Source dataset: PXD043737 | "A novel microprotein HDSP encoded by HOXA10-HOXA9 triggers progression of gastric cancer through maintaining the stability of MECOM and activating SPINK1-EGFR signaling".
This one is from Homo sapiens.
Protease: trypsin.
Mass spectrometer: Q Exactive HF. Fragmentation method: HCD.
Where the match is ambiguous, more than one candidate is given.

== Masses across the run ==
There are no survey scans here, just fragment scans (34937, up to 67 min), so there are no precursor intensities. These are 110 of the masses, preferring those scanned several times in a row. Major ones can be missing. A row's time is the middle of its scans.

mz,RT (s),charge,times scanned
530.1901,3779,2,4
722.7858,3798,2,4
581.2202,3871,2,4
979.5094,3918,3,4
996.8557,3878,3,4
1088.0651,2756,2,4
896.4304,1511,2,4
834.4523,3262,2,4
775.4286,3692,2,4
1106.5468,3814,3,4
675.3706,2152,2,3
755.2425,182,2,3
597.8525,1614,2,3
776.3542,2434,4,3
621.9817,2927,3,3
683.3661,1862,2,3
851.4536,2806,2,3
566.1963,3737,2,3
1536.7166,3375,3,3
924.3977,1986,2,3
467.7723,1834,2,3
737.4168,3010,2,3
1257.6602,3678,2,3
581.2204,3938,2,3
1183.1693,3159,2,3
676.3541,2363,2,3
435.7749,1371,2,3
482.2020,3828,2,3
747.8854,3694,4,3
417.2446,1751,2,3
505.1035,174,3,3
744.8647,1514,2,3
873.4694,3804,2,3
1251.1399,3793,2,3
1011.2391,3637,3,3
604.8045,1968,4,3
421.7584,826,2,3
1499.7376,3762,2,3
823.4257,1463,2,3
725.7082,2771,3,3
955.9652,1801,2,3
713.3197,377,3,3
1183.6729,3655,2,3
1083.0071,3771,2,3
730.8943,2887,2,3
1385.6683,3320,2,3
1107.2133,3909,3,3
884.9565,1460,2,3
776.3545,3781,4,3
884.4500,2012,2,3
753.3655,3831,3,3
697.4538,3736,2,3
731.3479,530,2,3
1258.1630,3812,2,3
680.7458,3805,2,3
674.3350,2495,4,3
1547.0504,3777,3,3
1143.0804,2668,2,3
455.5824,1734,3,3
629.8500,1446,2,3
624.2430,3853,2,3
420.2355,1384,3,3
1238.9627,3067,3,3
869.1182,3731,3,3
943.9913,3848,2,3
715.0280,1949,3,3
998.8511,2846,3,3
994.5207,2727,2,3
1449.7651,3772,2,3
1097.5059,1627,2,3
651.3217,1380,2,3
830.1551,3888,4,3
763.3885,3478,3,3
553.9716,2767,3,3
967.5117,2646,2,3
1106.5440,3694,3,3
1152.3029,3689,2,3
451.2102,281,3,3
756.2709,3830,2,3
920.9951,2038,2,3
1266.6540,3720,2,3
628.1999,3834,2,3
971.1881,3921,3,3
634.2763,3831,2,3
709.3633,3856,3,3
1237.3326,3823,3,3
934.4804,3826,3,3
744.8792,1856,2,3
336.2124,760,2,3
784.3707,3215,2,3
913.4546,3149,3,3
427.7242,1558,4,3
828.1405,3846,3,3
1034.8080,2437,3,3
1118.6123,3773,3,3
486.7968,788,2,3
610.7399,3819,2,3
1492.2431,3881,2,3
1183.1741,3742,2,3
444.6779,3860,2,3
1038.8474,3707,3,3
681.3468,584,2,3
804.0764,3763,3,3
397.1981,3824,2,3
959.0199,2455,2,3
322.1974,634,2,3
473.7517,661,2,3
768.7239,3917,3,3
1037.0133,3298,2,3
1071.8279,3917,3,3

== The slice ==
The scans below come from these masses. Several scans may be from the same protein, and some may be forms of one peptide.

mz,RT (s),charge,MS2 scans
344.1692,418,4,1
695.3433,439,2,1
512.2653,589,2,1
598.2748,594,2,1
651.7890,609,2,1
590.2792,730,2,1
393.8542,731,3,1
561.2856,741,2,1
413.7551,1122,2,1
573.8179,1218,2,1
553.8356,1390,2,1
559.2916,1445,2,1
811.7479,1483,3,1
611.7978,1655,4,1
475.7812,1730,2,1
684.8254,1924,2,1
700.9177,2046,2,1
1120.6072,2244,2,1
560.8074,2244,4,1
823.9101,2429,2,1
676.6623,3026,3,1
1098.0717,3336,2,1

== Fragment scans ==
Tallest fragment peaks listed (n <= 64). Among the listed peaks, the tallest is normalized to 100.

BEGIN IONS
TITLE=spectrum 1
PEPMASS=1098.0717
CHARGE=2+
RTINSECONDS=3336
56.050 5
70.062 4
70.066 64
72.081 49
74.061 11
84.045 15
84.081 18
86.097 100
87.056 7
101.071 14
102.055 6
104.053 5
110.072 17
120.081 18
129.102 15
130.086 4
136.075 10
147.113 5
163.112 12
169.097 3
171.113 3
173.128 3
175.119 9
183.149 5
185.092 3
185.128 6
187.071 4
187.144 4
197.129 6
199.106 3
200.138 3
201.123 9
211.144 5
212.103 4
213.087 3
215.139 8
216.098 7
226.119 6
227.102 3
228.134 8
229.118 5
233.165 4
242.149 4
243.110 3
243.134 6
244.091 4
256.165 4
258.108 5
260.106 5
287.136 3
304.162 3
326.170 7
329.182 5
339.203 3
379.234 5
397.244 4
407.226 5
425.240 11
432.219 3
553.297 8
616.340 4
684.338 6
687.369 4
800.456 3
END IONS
ID: [Gln->pyro-Glu]-QLTVQMMQNPQILAALQER, firm
Peak identities: 86.10 is immonium L/I, 70.07 is immonium P, 72.08 is immonium V, 84.05 is a1+, 101.07 is immonium Q, 74.06 is immonium T, 425.24 is b4+, 175.12 is y1+, 201.12 is TV internal, 215.14 is LT internal, 228.13 is VQ internal, 553.30 is b5+, 326.17 is b3+, 87.06 is immonium N, 185.13 is LA internal, 226.12 is PQ internal, 102.06 is immonium E, 684.34 is b6+, 197.13 is a2+, 407.23 is b4-H2O+, 104.05 is immonium M, 260.11 is QM internal, 329.18 is TVQ internal, 258.11 is QE internal, 212.10 is NP internal, 256.17 is LAA internal, 187.14 is LT-CO internal, 397.24 is a4+, 242.15 is QI internal, 616.34 is y5+, 687.37 is y6+, 432.22 is y3+, 173.13 is TV-CO internal, 243.11 is QN internal, 339.20 is PQI internal, 287.14 is y2-NH3+, 800.46 is y7+, 304.16 is y2+, 200.14 is VQ-CO internal

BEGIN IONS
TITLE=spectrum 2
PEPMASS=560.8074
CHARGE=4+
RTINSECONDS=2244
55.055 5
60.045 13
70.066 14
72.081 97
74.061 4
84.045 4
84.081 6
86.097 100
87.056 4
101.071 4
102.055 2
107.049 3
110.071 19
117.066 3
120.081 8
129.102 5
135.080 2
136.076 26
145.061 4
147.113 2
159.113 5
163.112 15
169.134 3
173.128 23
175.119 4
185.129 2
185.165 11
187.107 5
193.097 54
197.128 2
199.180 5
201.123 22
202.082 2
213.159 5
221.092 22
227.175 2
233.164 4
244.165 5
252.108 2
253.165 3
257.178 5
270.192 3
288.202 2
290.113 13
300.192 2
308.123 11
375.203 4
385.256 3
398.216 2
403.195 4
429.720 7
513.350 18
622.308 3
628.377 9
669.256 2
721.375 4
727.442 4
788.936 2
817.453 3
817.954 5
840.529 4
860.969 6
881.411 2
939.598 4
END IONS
ID: GYSLVSGGTDNHLVLVDLRPK, firm
Peak identities: 86.10 is immonium L/I, 72.08 is immonium V, 193.10 is a2+, 136.08 is immonium Y, 173.13 is SL-CO internal, 201.12 is SL internal, 221.09 is b2+, 110.07 is immonium H, 513.35 is y4+, 70.07 is immonium P, 60.05 is immonium S, 290.11 is b3-H2O+, 308.12 is b3+, 185.17 is LV-CO internal, 628.38 is y5+, 84.08 is immonium K-NH3, 860.97 is y16++, 187.11 is VS internal, 244.17 is y2+, 129.10 is y1-H2O+, 213.16 is LV internal, 257.18 is y4++, 159.11 is VS-CO internal, 817.95 is y15++ M+1, 74.06 is y1++, 727.44 is y6+, 87.06 is immonium N, 403.20 is b4-H2O+, 145.06 is SG internal, 939.60 is y8+, 840.53 is y7+, 117.07 is SG-CO internal, 817.45 is y15++, 270.19 is LR internal, 147.11 is y1+, 788.94 is y14++, 300.19 is SLV internal, 252.11 is NH internal, 202.08 is SGG internal

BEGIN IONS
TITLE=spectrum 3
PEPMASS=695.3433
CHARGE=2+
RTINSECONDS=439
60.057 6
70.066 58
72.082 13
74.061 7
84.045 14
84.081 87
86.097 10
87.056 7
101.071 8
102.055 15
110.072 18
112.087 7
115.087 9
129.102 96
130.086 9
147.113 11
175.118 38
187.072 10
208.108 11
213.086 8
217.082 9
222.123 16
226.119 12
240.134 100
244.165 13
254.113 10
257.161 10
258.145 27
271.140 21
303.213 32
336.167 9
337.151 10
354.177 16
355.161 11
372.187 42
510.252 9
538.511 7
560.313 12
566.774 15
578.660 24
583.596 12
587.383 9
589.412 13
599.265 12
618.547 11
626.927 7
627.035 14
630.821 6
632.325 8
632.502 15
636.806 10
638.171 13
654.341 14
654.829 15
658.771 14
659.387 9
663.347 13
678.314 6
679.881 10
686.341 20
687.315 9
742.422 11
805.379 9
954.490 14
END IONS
ID: EKNPDM[Oxidation]VAGEKR, firm
Peak identities: 240.13 is b2-H2O+, 84.08 is immonium K-NH3, 70.07 is immonium P, 372.19 is b3+, 175.12 is y1+, 303.21 is y2+, 258.15 is b2+, 686.34 is prec-H2O++, 354.18 is b3-H2O+, 102.06 is a1+, 566.77 is y10++, 84.05 is immonium E-H2O, 663.35 is prec-CH4SO++, 72.08 is immonium V, 560.31 is y5+, 355.16 is b3-NH3+, 742.42 is y7-CH4SO+, 659.39 is y6+, 112.09 is immonium R-NH3, 87.06 is immonium N, 630.82 is y11++

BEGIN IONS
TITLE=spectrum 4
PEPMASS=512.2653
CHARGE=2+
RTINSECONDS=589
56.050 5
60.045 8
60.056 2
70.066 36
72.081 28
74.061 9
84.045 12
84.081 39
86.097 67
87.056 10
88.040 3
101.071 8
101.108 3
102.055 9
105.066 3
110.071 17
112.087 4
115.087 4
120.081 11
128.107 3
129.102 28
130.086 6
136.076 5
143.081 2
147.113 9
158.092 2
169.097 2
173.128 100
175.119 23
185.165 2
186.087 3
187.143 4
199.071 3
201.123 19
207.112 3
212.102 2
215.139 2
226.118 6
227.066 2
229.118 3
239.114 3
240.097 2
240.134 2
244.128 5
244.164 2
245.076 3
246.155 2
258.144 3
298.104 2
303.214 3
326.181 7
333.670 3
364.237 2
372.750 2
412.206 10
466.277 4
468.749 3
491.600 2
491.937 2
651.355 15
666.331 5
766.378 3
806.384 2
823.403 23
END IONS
ID: SIGDGQYKR, firm
Peak identities: 173.13 is a2+, 86.10 is immonium L/I, 84.08 is immonium K-NH3, 823.40 is y7+, 175.12 is y1+, 201.12 is b2+, 651.36 is y5+, 84.05 is immonium Q-NH3, 412.21 is y7++, 60.05 is a1+, 101.07 is immonium Q, 326.18 is y5++, 136.08 is immonium Y, 112.09 is immonium R-NH3, 466.28 is y3+, 88.04 is immonium D, 468.75 is y8++, 258.14 is b3+, 186.09 is GQ internal, 303.21 is y2+, 101.11 is immonium K, 766.38 is y6+, 806.38 is y7-NH3+, 158.09 is y1-NH3+, 240.13 is b3-H2O+

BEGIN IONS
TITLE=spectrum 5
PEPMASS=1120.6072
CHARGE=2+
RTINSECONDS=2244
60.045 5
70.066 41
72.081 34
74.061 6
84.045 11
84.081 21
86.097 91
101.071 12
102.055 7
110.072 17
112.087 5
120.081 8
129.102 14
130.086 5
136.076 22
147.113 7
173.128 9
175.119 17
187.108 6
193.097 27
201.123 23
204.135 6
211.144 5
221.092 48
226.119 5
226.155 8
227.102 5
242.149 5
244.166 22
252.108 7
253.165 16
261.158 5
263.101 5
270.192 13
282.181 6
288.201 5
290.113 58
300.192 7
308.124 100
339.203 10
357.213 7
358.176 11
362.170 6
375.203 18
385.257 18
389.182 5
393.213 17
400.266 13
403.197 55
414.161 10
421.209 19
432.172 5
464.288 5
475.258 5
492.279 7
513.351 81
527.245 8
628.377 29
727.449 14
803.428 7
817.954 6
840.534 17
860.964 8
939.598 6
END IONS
The same neutral mass as scan 2, at another charge and at about the same time. The peaks in common include scan 2's y1+, y2+, y4+, y5+, y6+, y7+, y8+ and y16++.
ID: GYSLVSGGTDNHLVLVDLRPK, firm
Peak identities: 308.12 is b3+, 86.10 is immonium L/I, 513.35 is y4+, 290.11 is b3-H2O+, 403.20 is b4-H2O+, 221.09 is b2+, 70.07 is immonium P, 72.08 is immonium V, 628.38 is y5+, 193.10 is a2+, 201.12 is SL internal, 244.17 is y2+, 136.08 is immonium Y, 84.08 is immonium K-NH3, 421.21 is b4+, 393.21 is a4+, 110.07 is immonium H, 840.53 is y7+, 129.10 is y1-H2O+, 727.45 is y6+, 400.27 is y3+, 270.19 is LR internal, 173.13 is SL-CO internal, 860.96 is y16++, 226.16 is y2-H2O+, 300.19 is SLV internal, 357.21 is LVSG internal, 147.11 is y1+, 252.11 is NH internal, 282.18 is SLV-H2O internal, 187.11 is VS internal, 74.06 is immonium T, 939.60 is y8+, 112.09 is immonium R-NH3, 60.05 is immonium S, 130.09 is y1-NH3+

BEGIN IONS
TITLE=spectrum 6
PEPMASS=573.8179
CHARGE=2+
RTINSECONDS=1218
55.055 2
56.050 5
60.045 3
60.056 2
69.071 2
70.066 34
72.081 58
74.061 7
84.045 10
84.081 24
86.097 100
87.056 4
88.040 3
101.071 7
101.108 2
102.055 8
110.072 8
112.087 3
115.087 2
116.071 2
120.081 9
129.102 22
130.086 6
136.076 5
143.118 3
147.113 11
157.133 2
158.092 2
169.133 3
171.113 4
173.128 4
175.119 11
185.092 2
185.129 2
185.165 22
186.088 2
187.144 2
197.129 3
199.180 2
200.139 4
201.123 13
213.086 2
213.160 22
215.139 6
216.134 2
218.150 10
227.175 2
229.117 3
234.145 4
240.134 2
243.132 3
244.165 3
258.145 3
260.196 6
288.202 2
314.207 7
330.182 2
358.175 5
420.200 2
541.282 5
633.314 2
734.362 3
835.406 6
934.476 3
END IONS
ID: VLVTTNVC[Propionamide]AR, firm
Peak identities: 86.10 is immonium L/I, 72.08 is immonium V, 185.17 is a2+, 213.16 is b2+, 201.12 is VT internal, 175.12 is y1+, 74.06 is immonium T, 314.21 is LVT internal, 835.41 is y7+, 173.13 is VT-CO internal, 87.06 is immonium N, 734.36 is y6+, 112.09 is immonium R-NH3, 934.48 is y8+, 633.31 is y5+, 420.20 is y3+, 158.09 is y1-NH3+

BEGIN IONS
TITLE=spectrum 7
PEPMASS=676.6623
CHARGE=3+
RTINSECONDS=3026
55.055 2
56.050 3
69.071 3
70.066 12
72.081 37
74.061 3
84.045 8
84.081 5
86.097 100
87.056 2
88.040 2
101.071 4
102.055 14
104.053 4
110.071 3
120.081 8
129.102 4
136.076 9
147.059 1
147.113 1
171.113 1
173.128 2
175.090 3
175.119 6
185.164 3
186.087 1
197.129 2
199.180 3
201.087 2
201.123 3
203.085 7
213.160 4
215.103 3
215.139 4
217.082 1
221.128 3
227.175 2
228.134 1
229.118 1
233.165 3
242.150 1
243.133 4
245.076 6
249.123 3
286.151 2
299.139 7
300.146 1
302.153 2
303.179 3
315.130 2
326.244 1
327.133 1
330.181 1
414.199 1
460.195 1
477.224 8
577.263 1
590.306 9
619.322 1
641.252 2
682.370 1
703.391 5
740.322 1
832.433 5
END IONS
ID: YYGGAEVVDEIELLC[Propionamide]QR, firm
Peak identities: 86.10 is immonium L/I, 72.08 is immonium V, 102.06 is immonium E, 136.08 is immonium Y, 590.31 is y4+, 477.22 is y3+, 84.05 is immonium E-H2O, 299.14 is a2+, 175.12 is y1+, 245.08 is DE internal, 703.39 is y5+, 832.43 is y6+, 215.14 is EI-CO internal, 101.07 is immonium Q, 243.13 is EI internal, 215.10 is VD internal, 199.18 is LL-CO internal, 303.18 is y2+, 201.12 is EV-CO internal, 641.25 is b6+, 88.04 is immonium D, 201.09 is AE internal, 227.18 is LL internal, 286.15 is y2-NH3+, 315.13 is GGAE internal, 229.12 is EV internal, 327.13 is b2+, 460.20 is y3-NH3+, 740.32 is b7+, 186.09 is GGA internal, 217.08 is DE-CO internal

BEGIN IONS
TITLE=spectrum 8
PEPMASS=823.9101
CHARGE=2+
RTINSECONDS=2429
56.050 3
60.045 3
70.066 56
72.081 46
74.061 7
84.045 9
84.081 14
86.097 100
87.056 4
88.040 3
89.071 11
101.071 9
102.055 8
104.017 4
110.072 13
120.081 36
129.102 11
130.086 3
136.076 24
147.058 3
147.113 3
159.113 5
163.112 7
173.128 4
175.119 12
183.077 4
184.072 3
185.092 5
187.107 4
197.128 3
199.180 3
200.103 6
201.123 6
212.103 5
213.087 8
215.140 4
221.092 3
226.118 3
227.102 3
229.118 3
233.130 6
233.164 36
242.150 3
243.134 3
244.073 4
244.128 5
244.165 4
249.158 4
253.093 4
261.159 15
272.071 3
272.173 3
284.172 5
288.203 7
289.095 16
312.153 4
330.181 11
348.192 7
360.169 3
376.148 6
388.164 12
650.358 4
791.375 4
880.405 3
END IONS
ID: C[Propionamide]NVWILDGDLYHK, good
Peak identities: 86.10 is immonium L/I, 72.08 is immonium V, 136.08 is immonium Y, 289.10 is b2+, 84.08 is immonium K-NH3, 110.07 is immonium H, 388.16 is b3+, 129.10 is y1-H2O+, 284.17 is y2+, 87.06 is immonium N, 147.06 is a1+, 130.09 is y1-NH3+, 147.11 is y1+, 272.07 is b2-NH3+, 360.17 is a3+, 88.04 is immonium D

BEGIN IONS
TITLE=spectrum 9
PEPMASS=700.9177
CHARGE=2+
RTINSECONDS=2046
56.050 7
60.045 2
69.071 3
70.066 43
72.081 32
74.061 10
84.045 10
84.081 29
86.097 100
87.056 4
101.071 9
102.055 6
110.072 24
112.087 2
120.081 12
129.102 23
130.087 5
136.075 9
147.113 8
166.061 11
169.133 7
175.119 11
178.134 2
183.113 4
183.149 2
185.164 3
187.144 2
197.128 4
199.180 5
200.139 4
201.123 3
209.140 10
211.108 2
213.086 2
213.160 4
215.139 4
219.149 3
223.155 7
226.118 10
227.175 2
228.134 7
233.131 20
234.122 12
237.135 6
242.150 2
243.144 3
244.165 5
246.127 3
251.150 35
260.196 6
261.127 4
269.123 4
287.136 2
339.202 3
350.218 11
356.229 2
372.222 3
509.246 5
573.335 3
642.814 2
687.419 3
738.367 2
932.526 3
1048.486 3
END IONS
ID: LNKLEDTITLIK, good
Peak identities: 86.10 is immonium L/I, 84.08 is immonium K-NH3, 129.10 is y1-H2O+, 74.06 is immonium T, 84.05 is immonium E-H2O, 147.11 is y1+, 228.13 is b2+, 260.20 is y2+, 102.06 is immonium E, 130.09 is y1-NH3+, 87.06 is immonium N, 200.14 is a2+, 339.20 is b3-NH3+, 932.53 is y8+, 211.11 is b2-NH3+, 356.23 is b3+

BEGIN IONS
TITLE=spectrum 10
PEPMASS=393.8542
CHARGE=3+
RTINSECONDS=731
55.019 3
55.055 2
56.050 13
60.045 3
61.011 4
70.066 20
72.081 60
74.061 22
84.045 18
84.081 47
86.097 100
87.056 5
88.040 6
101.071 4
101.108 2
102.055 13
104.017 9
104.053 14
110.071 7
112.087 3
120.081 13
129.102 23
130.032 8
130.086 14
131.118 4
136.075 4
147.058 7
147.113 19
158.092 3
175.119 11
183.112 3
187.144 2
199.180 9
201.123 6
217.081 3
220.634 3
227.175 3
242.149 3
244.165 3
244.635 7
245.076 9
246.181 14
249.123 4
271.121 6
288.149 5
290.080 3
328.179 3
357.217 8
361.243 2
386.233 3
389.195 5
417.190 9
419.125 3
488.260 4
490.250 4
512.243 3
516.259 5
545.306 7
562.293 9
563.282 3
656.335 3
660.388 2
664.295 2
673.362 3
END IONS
ID: MREVC[Propionamide]DEVK, firm
Peak identities: 72.08 is immonium V, 84.08 is immonium K-NH3, 129.10 is y1-H2O+, 74.06 is y1++, 147.11 is y1+, 84.05 is immonium E-H2O, 246.18 is y2+, 104.05 is immonium M, 130.09 is y1-NH3+, 102.06 is immonium E, 417.19 is b3+, 357.22 is y3-H2O+, 271.12 is b2-NH3+, 88.04 is immonium D, 516.26 is b4+, 288.15 is b2+, 389.20 is a3+, 490.25 is y4+, 488.26 is a4+, 419.13 is C[Propionamide]DE internal, 112.09 is immonium R-NH3, 101.11 is immonium K, 664.30 is y5+

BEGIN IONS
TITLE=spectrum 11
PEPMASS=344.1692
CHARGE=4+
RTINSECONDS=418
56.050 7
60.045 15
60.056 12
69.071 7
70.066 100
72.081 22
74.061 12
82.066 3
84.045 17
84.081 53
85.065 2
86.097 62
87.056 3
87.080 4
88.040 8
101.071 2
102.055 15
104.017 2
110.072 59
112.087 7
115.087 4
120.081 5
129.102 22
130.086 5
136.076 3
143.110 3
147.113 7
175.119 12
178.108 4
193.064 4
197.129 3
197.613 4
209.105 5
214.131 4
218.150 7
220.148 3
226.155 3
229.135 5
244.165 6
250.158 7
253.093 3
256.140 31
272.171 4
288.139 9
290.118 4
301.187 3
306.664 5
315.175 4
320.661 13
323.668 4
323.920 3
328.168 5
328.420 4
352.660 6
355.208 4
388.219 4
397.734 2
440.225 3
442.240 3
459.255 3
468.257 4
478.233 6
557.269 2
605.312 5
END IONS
ID: RRM[Oxidation]DEISDHAK, firm
Peak identities: 86.10 is immonium L/I, 110.07 is immonium H, 84.08 is immonium K-NH3, 129.10 is y1-H2O+, 84.05 is immonium E-H2O, 102.06 is immonium E, 60.05 is immonium S, 74.06 is y1++, 288.14 is b4++, 88.04 is immonium D, 218.15 is y2+, 147.11 is y1+, 112.09 is immonium R-NH3, 352.66 is b5++, 130.09 is y1-NH3+, 328.17 is prec-CH4SO++++, 328.42 is prec-CH4SO++++ M+1, 178.11 is y3++, 355.21 is y3+, 442.24 is b3-H2O+, 557.27 is y5+

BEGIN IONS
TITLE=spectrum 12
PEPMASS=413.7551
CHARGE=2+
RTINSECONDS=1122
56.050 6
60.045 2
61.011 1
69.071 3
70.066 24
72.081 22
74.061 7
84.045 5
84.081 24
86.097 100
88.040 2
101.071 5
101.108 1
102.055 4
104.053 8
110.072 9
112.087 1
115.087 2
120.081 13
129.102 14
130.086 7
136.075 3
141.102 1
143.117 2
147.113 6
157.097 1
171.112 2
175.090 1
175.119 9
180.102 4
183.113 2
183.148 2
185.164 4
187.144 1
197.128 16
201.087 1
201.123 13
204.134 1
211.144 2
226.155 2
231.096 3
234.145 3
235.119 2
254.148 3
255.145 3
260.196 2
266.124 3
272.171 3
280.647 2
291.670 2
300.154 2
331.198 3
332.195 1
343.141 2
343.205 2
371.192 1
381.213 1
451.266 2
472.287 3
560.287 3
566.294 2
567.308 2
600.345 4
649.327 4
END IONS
ID: none found

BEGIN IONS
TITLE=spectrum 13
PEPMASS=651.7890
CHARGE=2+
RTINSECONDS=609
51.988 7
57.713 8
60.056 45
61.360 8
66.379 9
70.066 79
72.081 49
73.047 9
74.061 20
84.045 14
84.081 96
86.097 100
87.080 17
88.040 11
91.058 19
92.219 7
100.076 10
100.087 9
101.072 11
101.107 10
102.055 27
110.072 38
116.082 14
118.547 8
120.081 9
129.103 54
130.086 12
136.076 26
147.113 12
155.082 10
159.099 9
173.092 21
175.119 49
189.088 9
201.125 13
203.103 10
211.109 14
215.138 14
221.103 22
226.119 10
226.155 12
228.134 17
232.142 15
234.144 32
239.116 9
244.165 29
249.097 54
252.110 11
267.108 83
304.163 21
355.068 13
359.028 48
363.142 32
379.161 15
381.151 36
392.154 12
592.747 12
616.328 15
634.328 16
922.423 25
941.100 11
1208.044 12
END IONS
ID: EHNPTQYEER, tentative
Peak identities: 267.11 is b2+, 70.07 is immonium P, 249.10 is b2-H2O+, 175.12 is y1+, 110.07 is immonium H, 381.15 is b3+, 363.14 is b3-H2O+, 102.06 is a1+, 136.08 is immonium Y, 922.42 is y7+, 304.16 is y2+, 74.06 is immonium T, 84.05 is immonium E-H2O, 101.07 is immonium Q, 239.12 is a2+

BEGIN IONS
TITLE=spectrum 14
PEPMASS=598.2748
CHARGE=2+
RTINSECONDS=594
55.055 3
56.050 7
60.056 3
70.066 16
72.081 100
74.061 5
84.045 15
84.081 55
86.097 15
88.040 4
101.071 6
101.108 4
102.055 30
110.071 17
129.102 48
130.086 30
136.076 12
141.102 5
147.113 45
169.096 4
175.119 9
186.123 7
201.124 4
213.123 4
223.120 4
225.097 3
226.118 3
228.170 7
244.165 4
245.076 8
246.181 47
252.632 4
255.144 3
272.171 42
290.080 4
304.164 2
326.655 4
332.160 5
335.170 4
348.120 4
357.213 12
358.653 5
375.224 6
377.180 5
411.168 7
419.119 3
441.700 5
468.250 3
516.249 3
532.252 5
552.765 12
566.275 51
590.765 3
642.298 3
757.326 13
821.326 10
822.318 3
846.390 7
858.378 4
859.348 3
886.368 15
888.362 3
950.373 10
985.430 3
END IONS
Against scan 10, this peptide measures about 15.99 Da heavier. Shared peaks include that scan's y1+ and y2+. Shifted by that mass: that scan's b4+ to 532.25.
ID: M[Oxidation]REVC[Propionamide]DEVK, firm
Peak identities: 72.08 is immonium V, 84.08 is immonium K-NH3, 566.28 is prec-CH4SO++, 129.10 is y1-H2O+, 246.18 is y2+, 147.11 is y1+, 102.06 is immonium E, 130.09 is y1-NH3+, 886.37 is b7-CH4SO+, 84.05 is immonium E-H2O, 757.33 is b6-CH4SO+, 357.21 is y3-H2O+, 821.33 is b6+, 950.37 is b7+, 228.17 is y2-H2O+, 411.17 is b6++, 375.22 is y3+, 532.25 is b4+, 101.11 is immonium K, 88.04 is immonium D, 516.25 is y8-NH3++, 642.30 is b5-CH4SO+

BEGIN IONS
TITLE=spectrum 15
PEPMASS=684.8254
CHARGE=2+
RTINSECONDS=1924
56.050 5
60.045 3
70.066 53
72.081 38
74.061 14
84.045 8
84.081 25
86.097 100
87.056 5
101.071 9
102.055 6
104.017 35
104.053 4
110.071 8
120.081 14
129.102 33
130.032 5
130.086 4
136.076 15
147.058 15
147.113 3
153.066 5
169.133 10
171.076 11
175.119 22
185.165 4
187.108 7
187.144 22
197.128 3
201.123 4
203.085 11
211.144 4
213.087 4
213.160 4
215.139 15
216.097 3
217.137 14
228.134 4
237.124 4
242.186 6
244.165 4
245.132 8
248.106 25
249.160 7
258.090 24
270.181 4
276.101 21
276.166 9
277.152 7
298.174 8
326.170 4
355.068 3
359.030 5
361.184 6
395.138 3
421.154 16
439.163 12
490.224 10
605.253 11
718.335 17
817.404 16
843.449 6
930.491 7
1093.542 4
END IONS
ID: C[Propionamide]TYLVLDEADR, firm
Peak identities: 86.10 is immonium L/I, 72.08 is immonium V, 248.11 is a2+, 258.09 is b2-H2O+, 175.12 is y1+, 276.10 is b2+, 718.34 is y6+, 817.40 is y7+, 421.15 is b3-H2O+, 147.06 is a1+, 136.08 is immonium Y, 74.06 is immonium T, 439.16 is b3+, 605.25 is y5+, 490.22 is y4+, 84.05 is immonium E-H2O, 249.16 is YL-CO internal, 277.15 is YL internal, 930.49 is y8+, 102.06 is immonium E, 361.18 is y3+, 213.16 is LV internal, 1093.54 is y9+, 185.17 is LV-CO internal

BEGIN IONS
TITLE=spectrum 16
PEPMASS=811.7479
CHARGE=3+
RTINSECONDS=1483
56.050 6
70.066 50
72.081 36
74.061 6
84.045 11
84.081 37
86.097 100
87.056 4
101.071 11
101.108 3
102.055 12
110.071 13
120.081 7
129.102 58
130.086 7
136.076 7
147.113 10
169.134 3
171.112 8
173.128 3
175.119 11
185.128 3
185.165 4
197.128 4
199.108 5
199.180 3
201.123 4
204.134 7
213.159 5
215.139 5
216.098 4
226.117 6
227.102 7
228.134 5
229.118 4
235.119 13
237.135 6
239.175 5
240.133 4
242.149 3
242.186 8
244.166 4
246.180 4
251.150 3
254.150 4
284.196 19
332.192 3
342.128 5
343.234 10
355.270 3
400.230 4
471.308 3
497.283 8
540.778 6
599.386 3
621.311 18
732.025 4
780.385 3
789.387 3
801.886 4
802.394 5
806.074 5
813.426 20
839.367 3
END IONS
ID: KEGSYSSLSPPTLTPVM[Oxidation]PVNAGGK, tentative
Peak identities: 86.10 is immonium L/I, 129.10 is y1-H2O+, 70.07 is immonium P, 84.08 is immonium K-NH3, 72.08 is immonium V, 102.06 is immonium E, 84.05 is immonium E-H2O, 147.11 is y1+, 204.13 is y2+, 136.08 is immonium Y, 130.09 is y1-NH3+, 74.06 is y1++, 806.07 is prec-NH3+++, 240.13 is b2-H2O+, 87.06 is immonium N, 332.19 is y4+, 101.11 is a1+, 789.39 is y8+

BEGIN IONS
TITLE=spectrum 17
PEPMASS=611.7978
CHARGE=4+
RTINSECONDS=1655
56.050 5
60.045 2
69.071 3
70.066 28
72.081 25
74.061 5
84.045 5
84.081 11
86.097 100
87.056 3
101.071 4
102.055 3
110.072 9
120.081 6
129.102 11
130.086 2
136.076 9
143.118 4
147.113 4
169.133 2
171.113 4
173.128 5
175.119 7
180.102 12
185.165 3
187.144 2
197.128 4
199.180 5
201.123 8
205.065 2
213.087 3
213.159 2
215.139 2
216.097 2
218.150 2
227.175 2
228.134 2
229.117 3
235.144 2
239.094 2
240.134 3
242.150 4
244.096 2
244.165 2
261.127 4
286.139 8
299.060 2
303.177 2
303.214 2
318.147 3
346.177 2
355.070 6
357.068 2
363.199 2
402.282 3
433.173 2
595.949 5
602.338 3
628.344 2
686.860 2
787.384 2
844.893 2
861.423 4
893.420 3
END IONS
ID: IM[Oxidation]GLDLPDGGHLTHGYM[Oxidation]SDVKR, good
Peak identities: 86.10 is immonium L/I, 70.07 is immonium P, 72.08 is immonium V, 84.08 is immonium K-NH3, 136.08 is immonium Y, 110.07 is immonium H, 201.12 is LD-CO internal, 286.14 is GLD internal, 175.12 is y1+, 74.06 is immonium T, 595.95 is y16+++, 143.12 is GL-CO internal, 197.13 is b2-CH4SO+, 261.13 is b2+, 861.42 is y16-CH4SO++, 171.11 is GL internal, 893.42 is y16++, 318.15 is b3+, 229.12 is LD internal, 213.09 is PD internal, 402.28 is y3+, 187.14 is LT-CO internal, 60.05 is immonium S, 205.07 is M[Oxidation]G internal, 215.14 is LT internal, 433.17 is M[Oxidation]GLD internal, 787.38 is y14++, 303.21 is y2+, 844.89 is y15++

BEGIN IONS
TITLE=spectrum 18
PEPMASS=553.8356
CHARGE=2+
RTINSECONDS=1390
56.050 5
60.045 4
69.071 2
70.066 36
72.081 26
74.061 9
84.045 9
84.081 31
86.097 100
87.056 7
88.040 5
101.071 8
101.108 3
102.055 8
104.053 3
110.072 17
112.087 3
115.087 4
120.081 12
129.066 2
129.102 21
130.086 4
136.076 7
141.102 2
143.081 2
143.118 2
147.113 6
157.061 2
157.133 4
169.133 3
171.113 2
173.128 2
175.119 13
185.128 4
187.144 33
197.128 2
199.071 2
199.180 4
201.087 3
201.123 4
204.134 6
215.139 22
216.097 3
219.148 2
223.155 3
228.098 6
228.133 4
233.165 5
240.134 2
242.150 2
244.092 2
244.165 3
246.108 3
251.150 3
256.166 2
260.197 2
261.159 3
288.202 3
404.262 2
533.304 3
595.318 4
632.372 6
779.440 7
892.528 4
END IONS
ID: TIIFVETKR, firm
Peak identities: 86.10 is immonium L/I, 187.14 is a2+, 84.08 is immonium K-NH3, 72.08 is immonium V, 215.14 is b2+, 175.12 is y1+, 120.08 is immonium F, 84.05 is immonium E-H2O, 74.06 is a1+, 102.06 is immonium E, 779.44 is y6+, 632.37 is y5+, 233.17 is IF-CO internal, 892.53 is y7+, 261.16 is IF internal, 101.11 is immonium K, 533.30 is y4+, 112.09 is immonium R-NH3, 197.13 is b2-H2O+, 404.26 is y3+

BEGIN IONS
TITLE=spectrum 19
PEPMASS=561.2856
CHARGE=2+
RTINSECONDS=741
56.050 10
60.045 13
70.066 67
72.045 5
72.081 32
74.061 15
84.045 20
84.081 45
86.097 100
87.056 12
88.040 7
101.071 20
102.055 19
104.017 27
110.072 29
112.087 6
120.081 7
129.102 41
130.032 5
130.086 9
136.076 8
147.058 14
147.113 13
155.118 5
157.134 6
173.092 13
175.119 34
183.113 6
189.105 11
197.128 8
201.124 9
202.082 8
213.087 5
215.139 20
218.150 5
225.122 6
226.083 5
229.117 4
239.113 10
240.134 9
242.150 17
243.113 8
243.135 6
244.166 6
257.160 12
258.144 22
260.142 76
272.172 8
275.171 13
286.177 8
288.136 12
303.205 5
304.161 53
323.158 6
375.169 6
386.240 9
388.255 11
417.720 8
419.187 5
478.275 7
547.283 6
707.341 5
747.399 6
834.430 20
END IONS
ID: C[Propionamide]LSSLKDER, firm
Peak identities: 86.10 is immonium L/I, 260.14 is a2+, 304.16 is y2+, 84.08 is immonium K-NH3, 175.12 is y1+, 834.43 is y7+, 84.05 is immonium E-H2O, 102.06 is immonium E, 147.06 is a1+, 60.05 is immonium S, 288.14 is b2+, 417.72 is y7++, 88.04 is immonium D, 547.28 is y4+, 112.09 is immonium R-NH3, 747.40 is y6+, 375.17 is b3+, 419.19 is y3+

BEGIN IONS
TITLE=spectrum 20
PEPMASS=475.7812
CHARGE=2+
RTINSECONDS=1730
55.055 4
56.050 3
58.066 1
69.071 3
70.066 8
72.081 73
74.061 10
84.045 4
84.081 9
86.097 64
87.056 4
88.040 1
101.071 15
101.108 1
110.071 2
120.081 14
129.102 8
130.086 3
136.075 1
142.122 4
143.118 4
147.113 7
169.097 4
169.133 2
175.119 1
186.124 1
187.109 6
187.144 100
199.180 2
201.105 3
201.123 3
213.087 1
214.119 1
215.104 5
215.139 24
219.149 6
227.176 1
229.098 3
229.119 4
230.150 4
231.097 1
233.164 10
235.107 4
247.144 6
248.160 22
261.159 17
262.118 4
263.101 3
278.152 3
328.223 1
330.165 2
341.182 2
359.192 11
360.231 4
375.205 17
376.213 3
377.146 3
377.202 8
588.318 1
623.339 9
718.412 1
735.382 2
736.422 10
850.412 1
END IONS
Against scan 18, the neutral mass is about 156.11 Da lighter. The peaks in common include that scan's b2+. Shifted by that mass: scan 18's y3+ to 248.16 (y2+ here), y4+ to 377.20 (y3+ here), y6+ to 623.34 (y5+ here), y7+ to 736.42 (y6+ here).
ID: TIIFVETK, firm
Peak identities: 187.14 is a2+, 72.08 is immonium V, 86.10 is immonium L/I, 215.14 is b2+, 248.16 is y2+, 261.16 is IF internal, 120.08 is immonium F, 359.19 is y3-H2O+, 736.42 is y6+, 74.06 is a1+, 233.16 is IF-CO internal, 623.34 is y5+, 84.08 is immonium K-NH3, 377.20 is y3+, 129.10 is y1-H2O+, 147.11 is y1+, 247.14 is FV internal, 219.15 is FV-CO internal, 230.15 is y2-H2O+, 229.12 is VE internal, 84.05 is immonium E-H2O, 360.23 is IFV internal, 201.12 is VE-CO internal, 130.09 is y1-NH3+, 199.18 is II-CO internal, 330.17 is VET internal, 213.09 is ET-H2O internal, 328.22 is b3+, 227.18 is II internal, 231.10 is ET internal, 101.11 is immonium K, 718.41 is y6-H2O+

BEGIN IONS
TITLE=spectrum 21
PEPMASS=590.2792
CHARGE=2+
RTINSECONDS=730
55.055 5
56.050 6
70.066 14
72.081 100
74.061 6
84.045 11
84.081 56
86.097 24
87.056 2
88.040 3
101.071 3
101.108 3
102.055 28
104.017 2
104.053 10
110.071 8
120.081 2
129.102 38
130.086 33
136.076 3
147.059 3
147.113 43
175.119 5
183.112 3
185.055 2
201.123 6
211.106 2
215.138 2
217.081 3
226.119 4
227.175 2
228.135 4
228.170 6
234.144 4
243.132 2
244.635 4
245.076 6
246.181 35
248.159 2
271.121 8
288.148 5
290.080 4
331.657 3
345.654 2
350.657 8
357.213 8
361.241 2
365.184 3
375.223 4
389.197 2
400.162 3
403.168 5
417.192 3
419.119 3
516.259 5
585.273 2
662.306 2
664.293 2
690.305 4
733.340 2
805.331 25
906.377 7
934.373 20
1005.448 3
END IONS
The same neutral mass as scan 10, at another charge and at about the same time. The peaks in common include that scan's b2+, b3+, b4+, y1+, y2+ and y5+.
ID: MREVC[Propionamide]DEVK, firm
Peak identities: 72.08 is immonium V, 84.08 is immonium K-NH3, 147.11 is y1+, 129.10 is y1-H2O+, 246.18 is y2+, 130.09 is y1-NH3+, 102.06 is immonium E, 805.33 is b6+, 934.37 is b7+, 84.05 is immonium E-H2O, 104.05 is immonium M, 357.21 is y3-H2O+, 271.12 is b2-NH3+, 906.38 is a7+, 245.08 is DE internal, 228.17 is y2-H2O+, 516.26 is b4+, 288.15 is b2+, 403.17 is b6++, 290.08 is C[Propionamide]D internal, 375.22 is y3+, 690.31 is b5+, 417.19 is b3+, 400.16 is b3-NH3+, 101.11 is immonium K, 419.12 is C[Propionamide]DE internal, 217.08 is DE-CO internal, 88.04 is immonium D, 664.29 is y5+, 345.65 is b5++, 662.31 is a5+, 389.20 is a3+

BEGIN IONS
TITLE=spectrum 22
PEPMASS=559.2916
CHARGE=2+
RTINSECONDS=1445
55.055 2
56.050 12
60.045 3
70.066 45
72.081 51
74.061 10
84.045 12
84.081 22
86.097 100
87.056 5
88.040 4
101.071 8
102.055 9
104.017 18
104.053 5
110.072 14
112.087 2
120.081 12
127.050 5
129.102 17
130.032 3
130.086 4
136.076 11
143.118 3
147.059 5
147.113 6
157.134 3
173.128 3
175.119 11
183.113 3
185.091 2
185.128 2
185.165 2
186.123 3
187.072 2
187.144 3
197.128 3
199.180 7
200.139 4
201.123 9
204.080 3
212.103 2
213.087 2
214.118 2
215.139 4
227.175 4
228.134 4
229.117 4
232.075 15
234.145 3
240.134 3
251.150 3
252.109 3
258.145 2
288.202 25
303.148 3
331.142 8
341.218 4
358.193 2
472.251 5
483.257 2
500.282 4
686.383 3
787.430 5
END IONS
ID: C[Propionamide]GVTSVPDIR, firm
Peak identities: 86.10 is immonium L/I, 72.08 is immonium V, 70.07 is immonium P, 288.20 is y2+, 232.08 is b2+, 175.12 is y1+, 74.06 is immonium T, 201.12 is VT internal, 331.14 is b3+, 147.06 is a1+, 787.43 is y7+, 88.04 is immonium D, 229.12 is DI internal, 500.28 is y4+, 204.08 is a2+, 303.15 is a3+, 60.05 is immonium S, 197.13 is VP internal, 686.38 is y6+, 183.11 is VT-H2O internal, 173.13 is VT-CO internal, 240.13 is GVT-H2O internal, 258.15 is GVT internal, 213.09 is PD internal, 185.09 is PD-CO internal, 483.26 is y4-NH3+, 112.09 is immonium R-NH3

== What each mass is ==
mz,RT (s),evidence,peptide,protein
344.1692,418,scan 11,RRM[Oxidation]DEISDHAK,EIF5
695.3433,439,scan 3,EKNPDM[Oxidation]VAGEKR,EIF2S2
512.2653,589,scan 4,SIGDGQYKR,ILKAP
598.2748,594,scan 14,M[Oxidation]REVC[Propionamide]DEVK,SHMT2
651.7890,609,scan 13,EHNPTQYEER (only a guess),"ILKAP, if the peptide is right"
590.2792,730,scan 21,MREVC[Propionamide]DEVK,SHMT2
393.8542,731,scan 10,MREVC[Propionamide]DEVK,SHMT2
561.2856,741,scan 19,C[Propionamide]LSSLKDER,PGD
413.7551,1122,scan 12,unknown,-
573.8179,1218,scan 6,VLVTTNVC[Propionamide]AR,DDX19A (or a close relative)
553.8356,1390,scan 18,TIIFVETKR,DDX17
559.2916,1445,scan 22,C[Propionamide]GVTSVPDIR,ILKAP
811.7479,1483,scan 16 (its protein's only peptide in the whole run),KEGSYSSLSPPTLTPVM[Oxidation]PVNAGGK (only a guess),"JMJD1C, if the peptide is right (rests on one peptide)"
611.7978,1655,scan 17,IM[Oxidation]GLDLPDGGHLTHGYM[Oxidation]SDVKR,SHMT2
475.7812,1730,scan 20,TIIFVETK,DDX17
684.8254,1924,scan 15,C[Propionamide]TYLVLDEADR,DDX17
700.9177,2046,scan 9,LNKLEDTITLIK,PRMT3
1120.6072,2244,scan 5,GYSLVSGGTDNHLVLVDLRPK,SHMT2
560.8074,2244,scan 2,GYSLVSGGTDNHLVLVDLRPK,SHMT2
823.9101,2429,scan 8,C[Propionamide]NVWILDGDLYHK,DYNC1LI1 (or a close relative)
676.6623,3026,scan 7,YYGGAEVVDEIELLC[Propionamide]QR,SHMT2
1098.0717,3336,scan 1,[Gln->pyro-Glu]-QLTVQMMQNPQILAALQER,NAP1L1

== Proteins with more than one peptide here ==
- Scans 2, 5, 7, 10, 14, 17 and 21: 4 peptides of Serine hydroxymethyltransferase, mitochondrial (SHMT2, P34897). These scans cover residues 105-121, 161-182, 237-245 and 369-389 of its 504 residues.
- Scans 4 and 22: 2 peptides of Integrin-linked kinase-associated serine/threonine phosphatase 2C (ILKAP, Q9H0C8). These scans cover residues 292-310 of its 392 residues. Scan 13 may belong here too.
- Scans 15, 18 and 20: 3 peptides of Probable ATP-dependent RNA helicase DDX17 (DDX17, Q92841). These scans cover residues 319-329 and 421-429 of its 729 residues.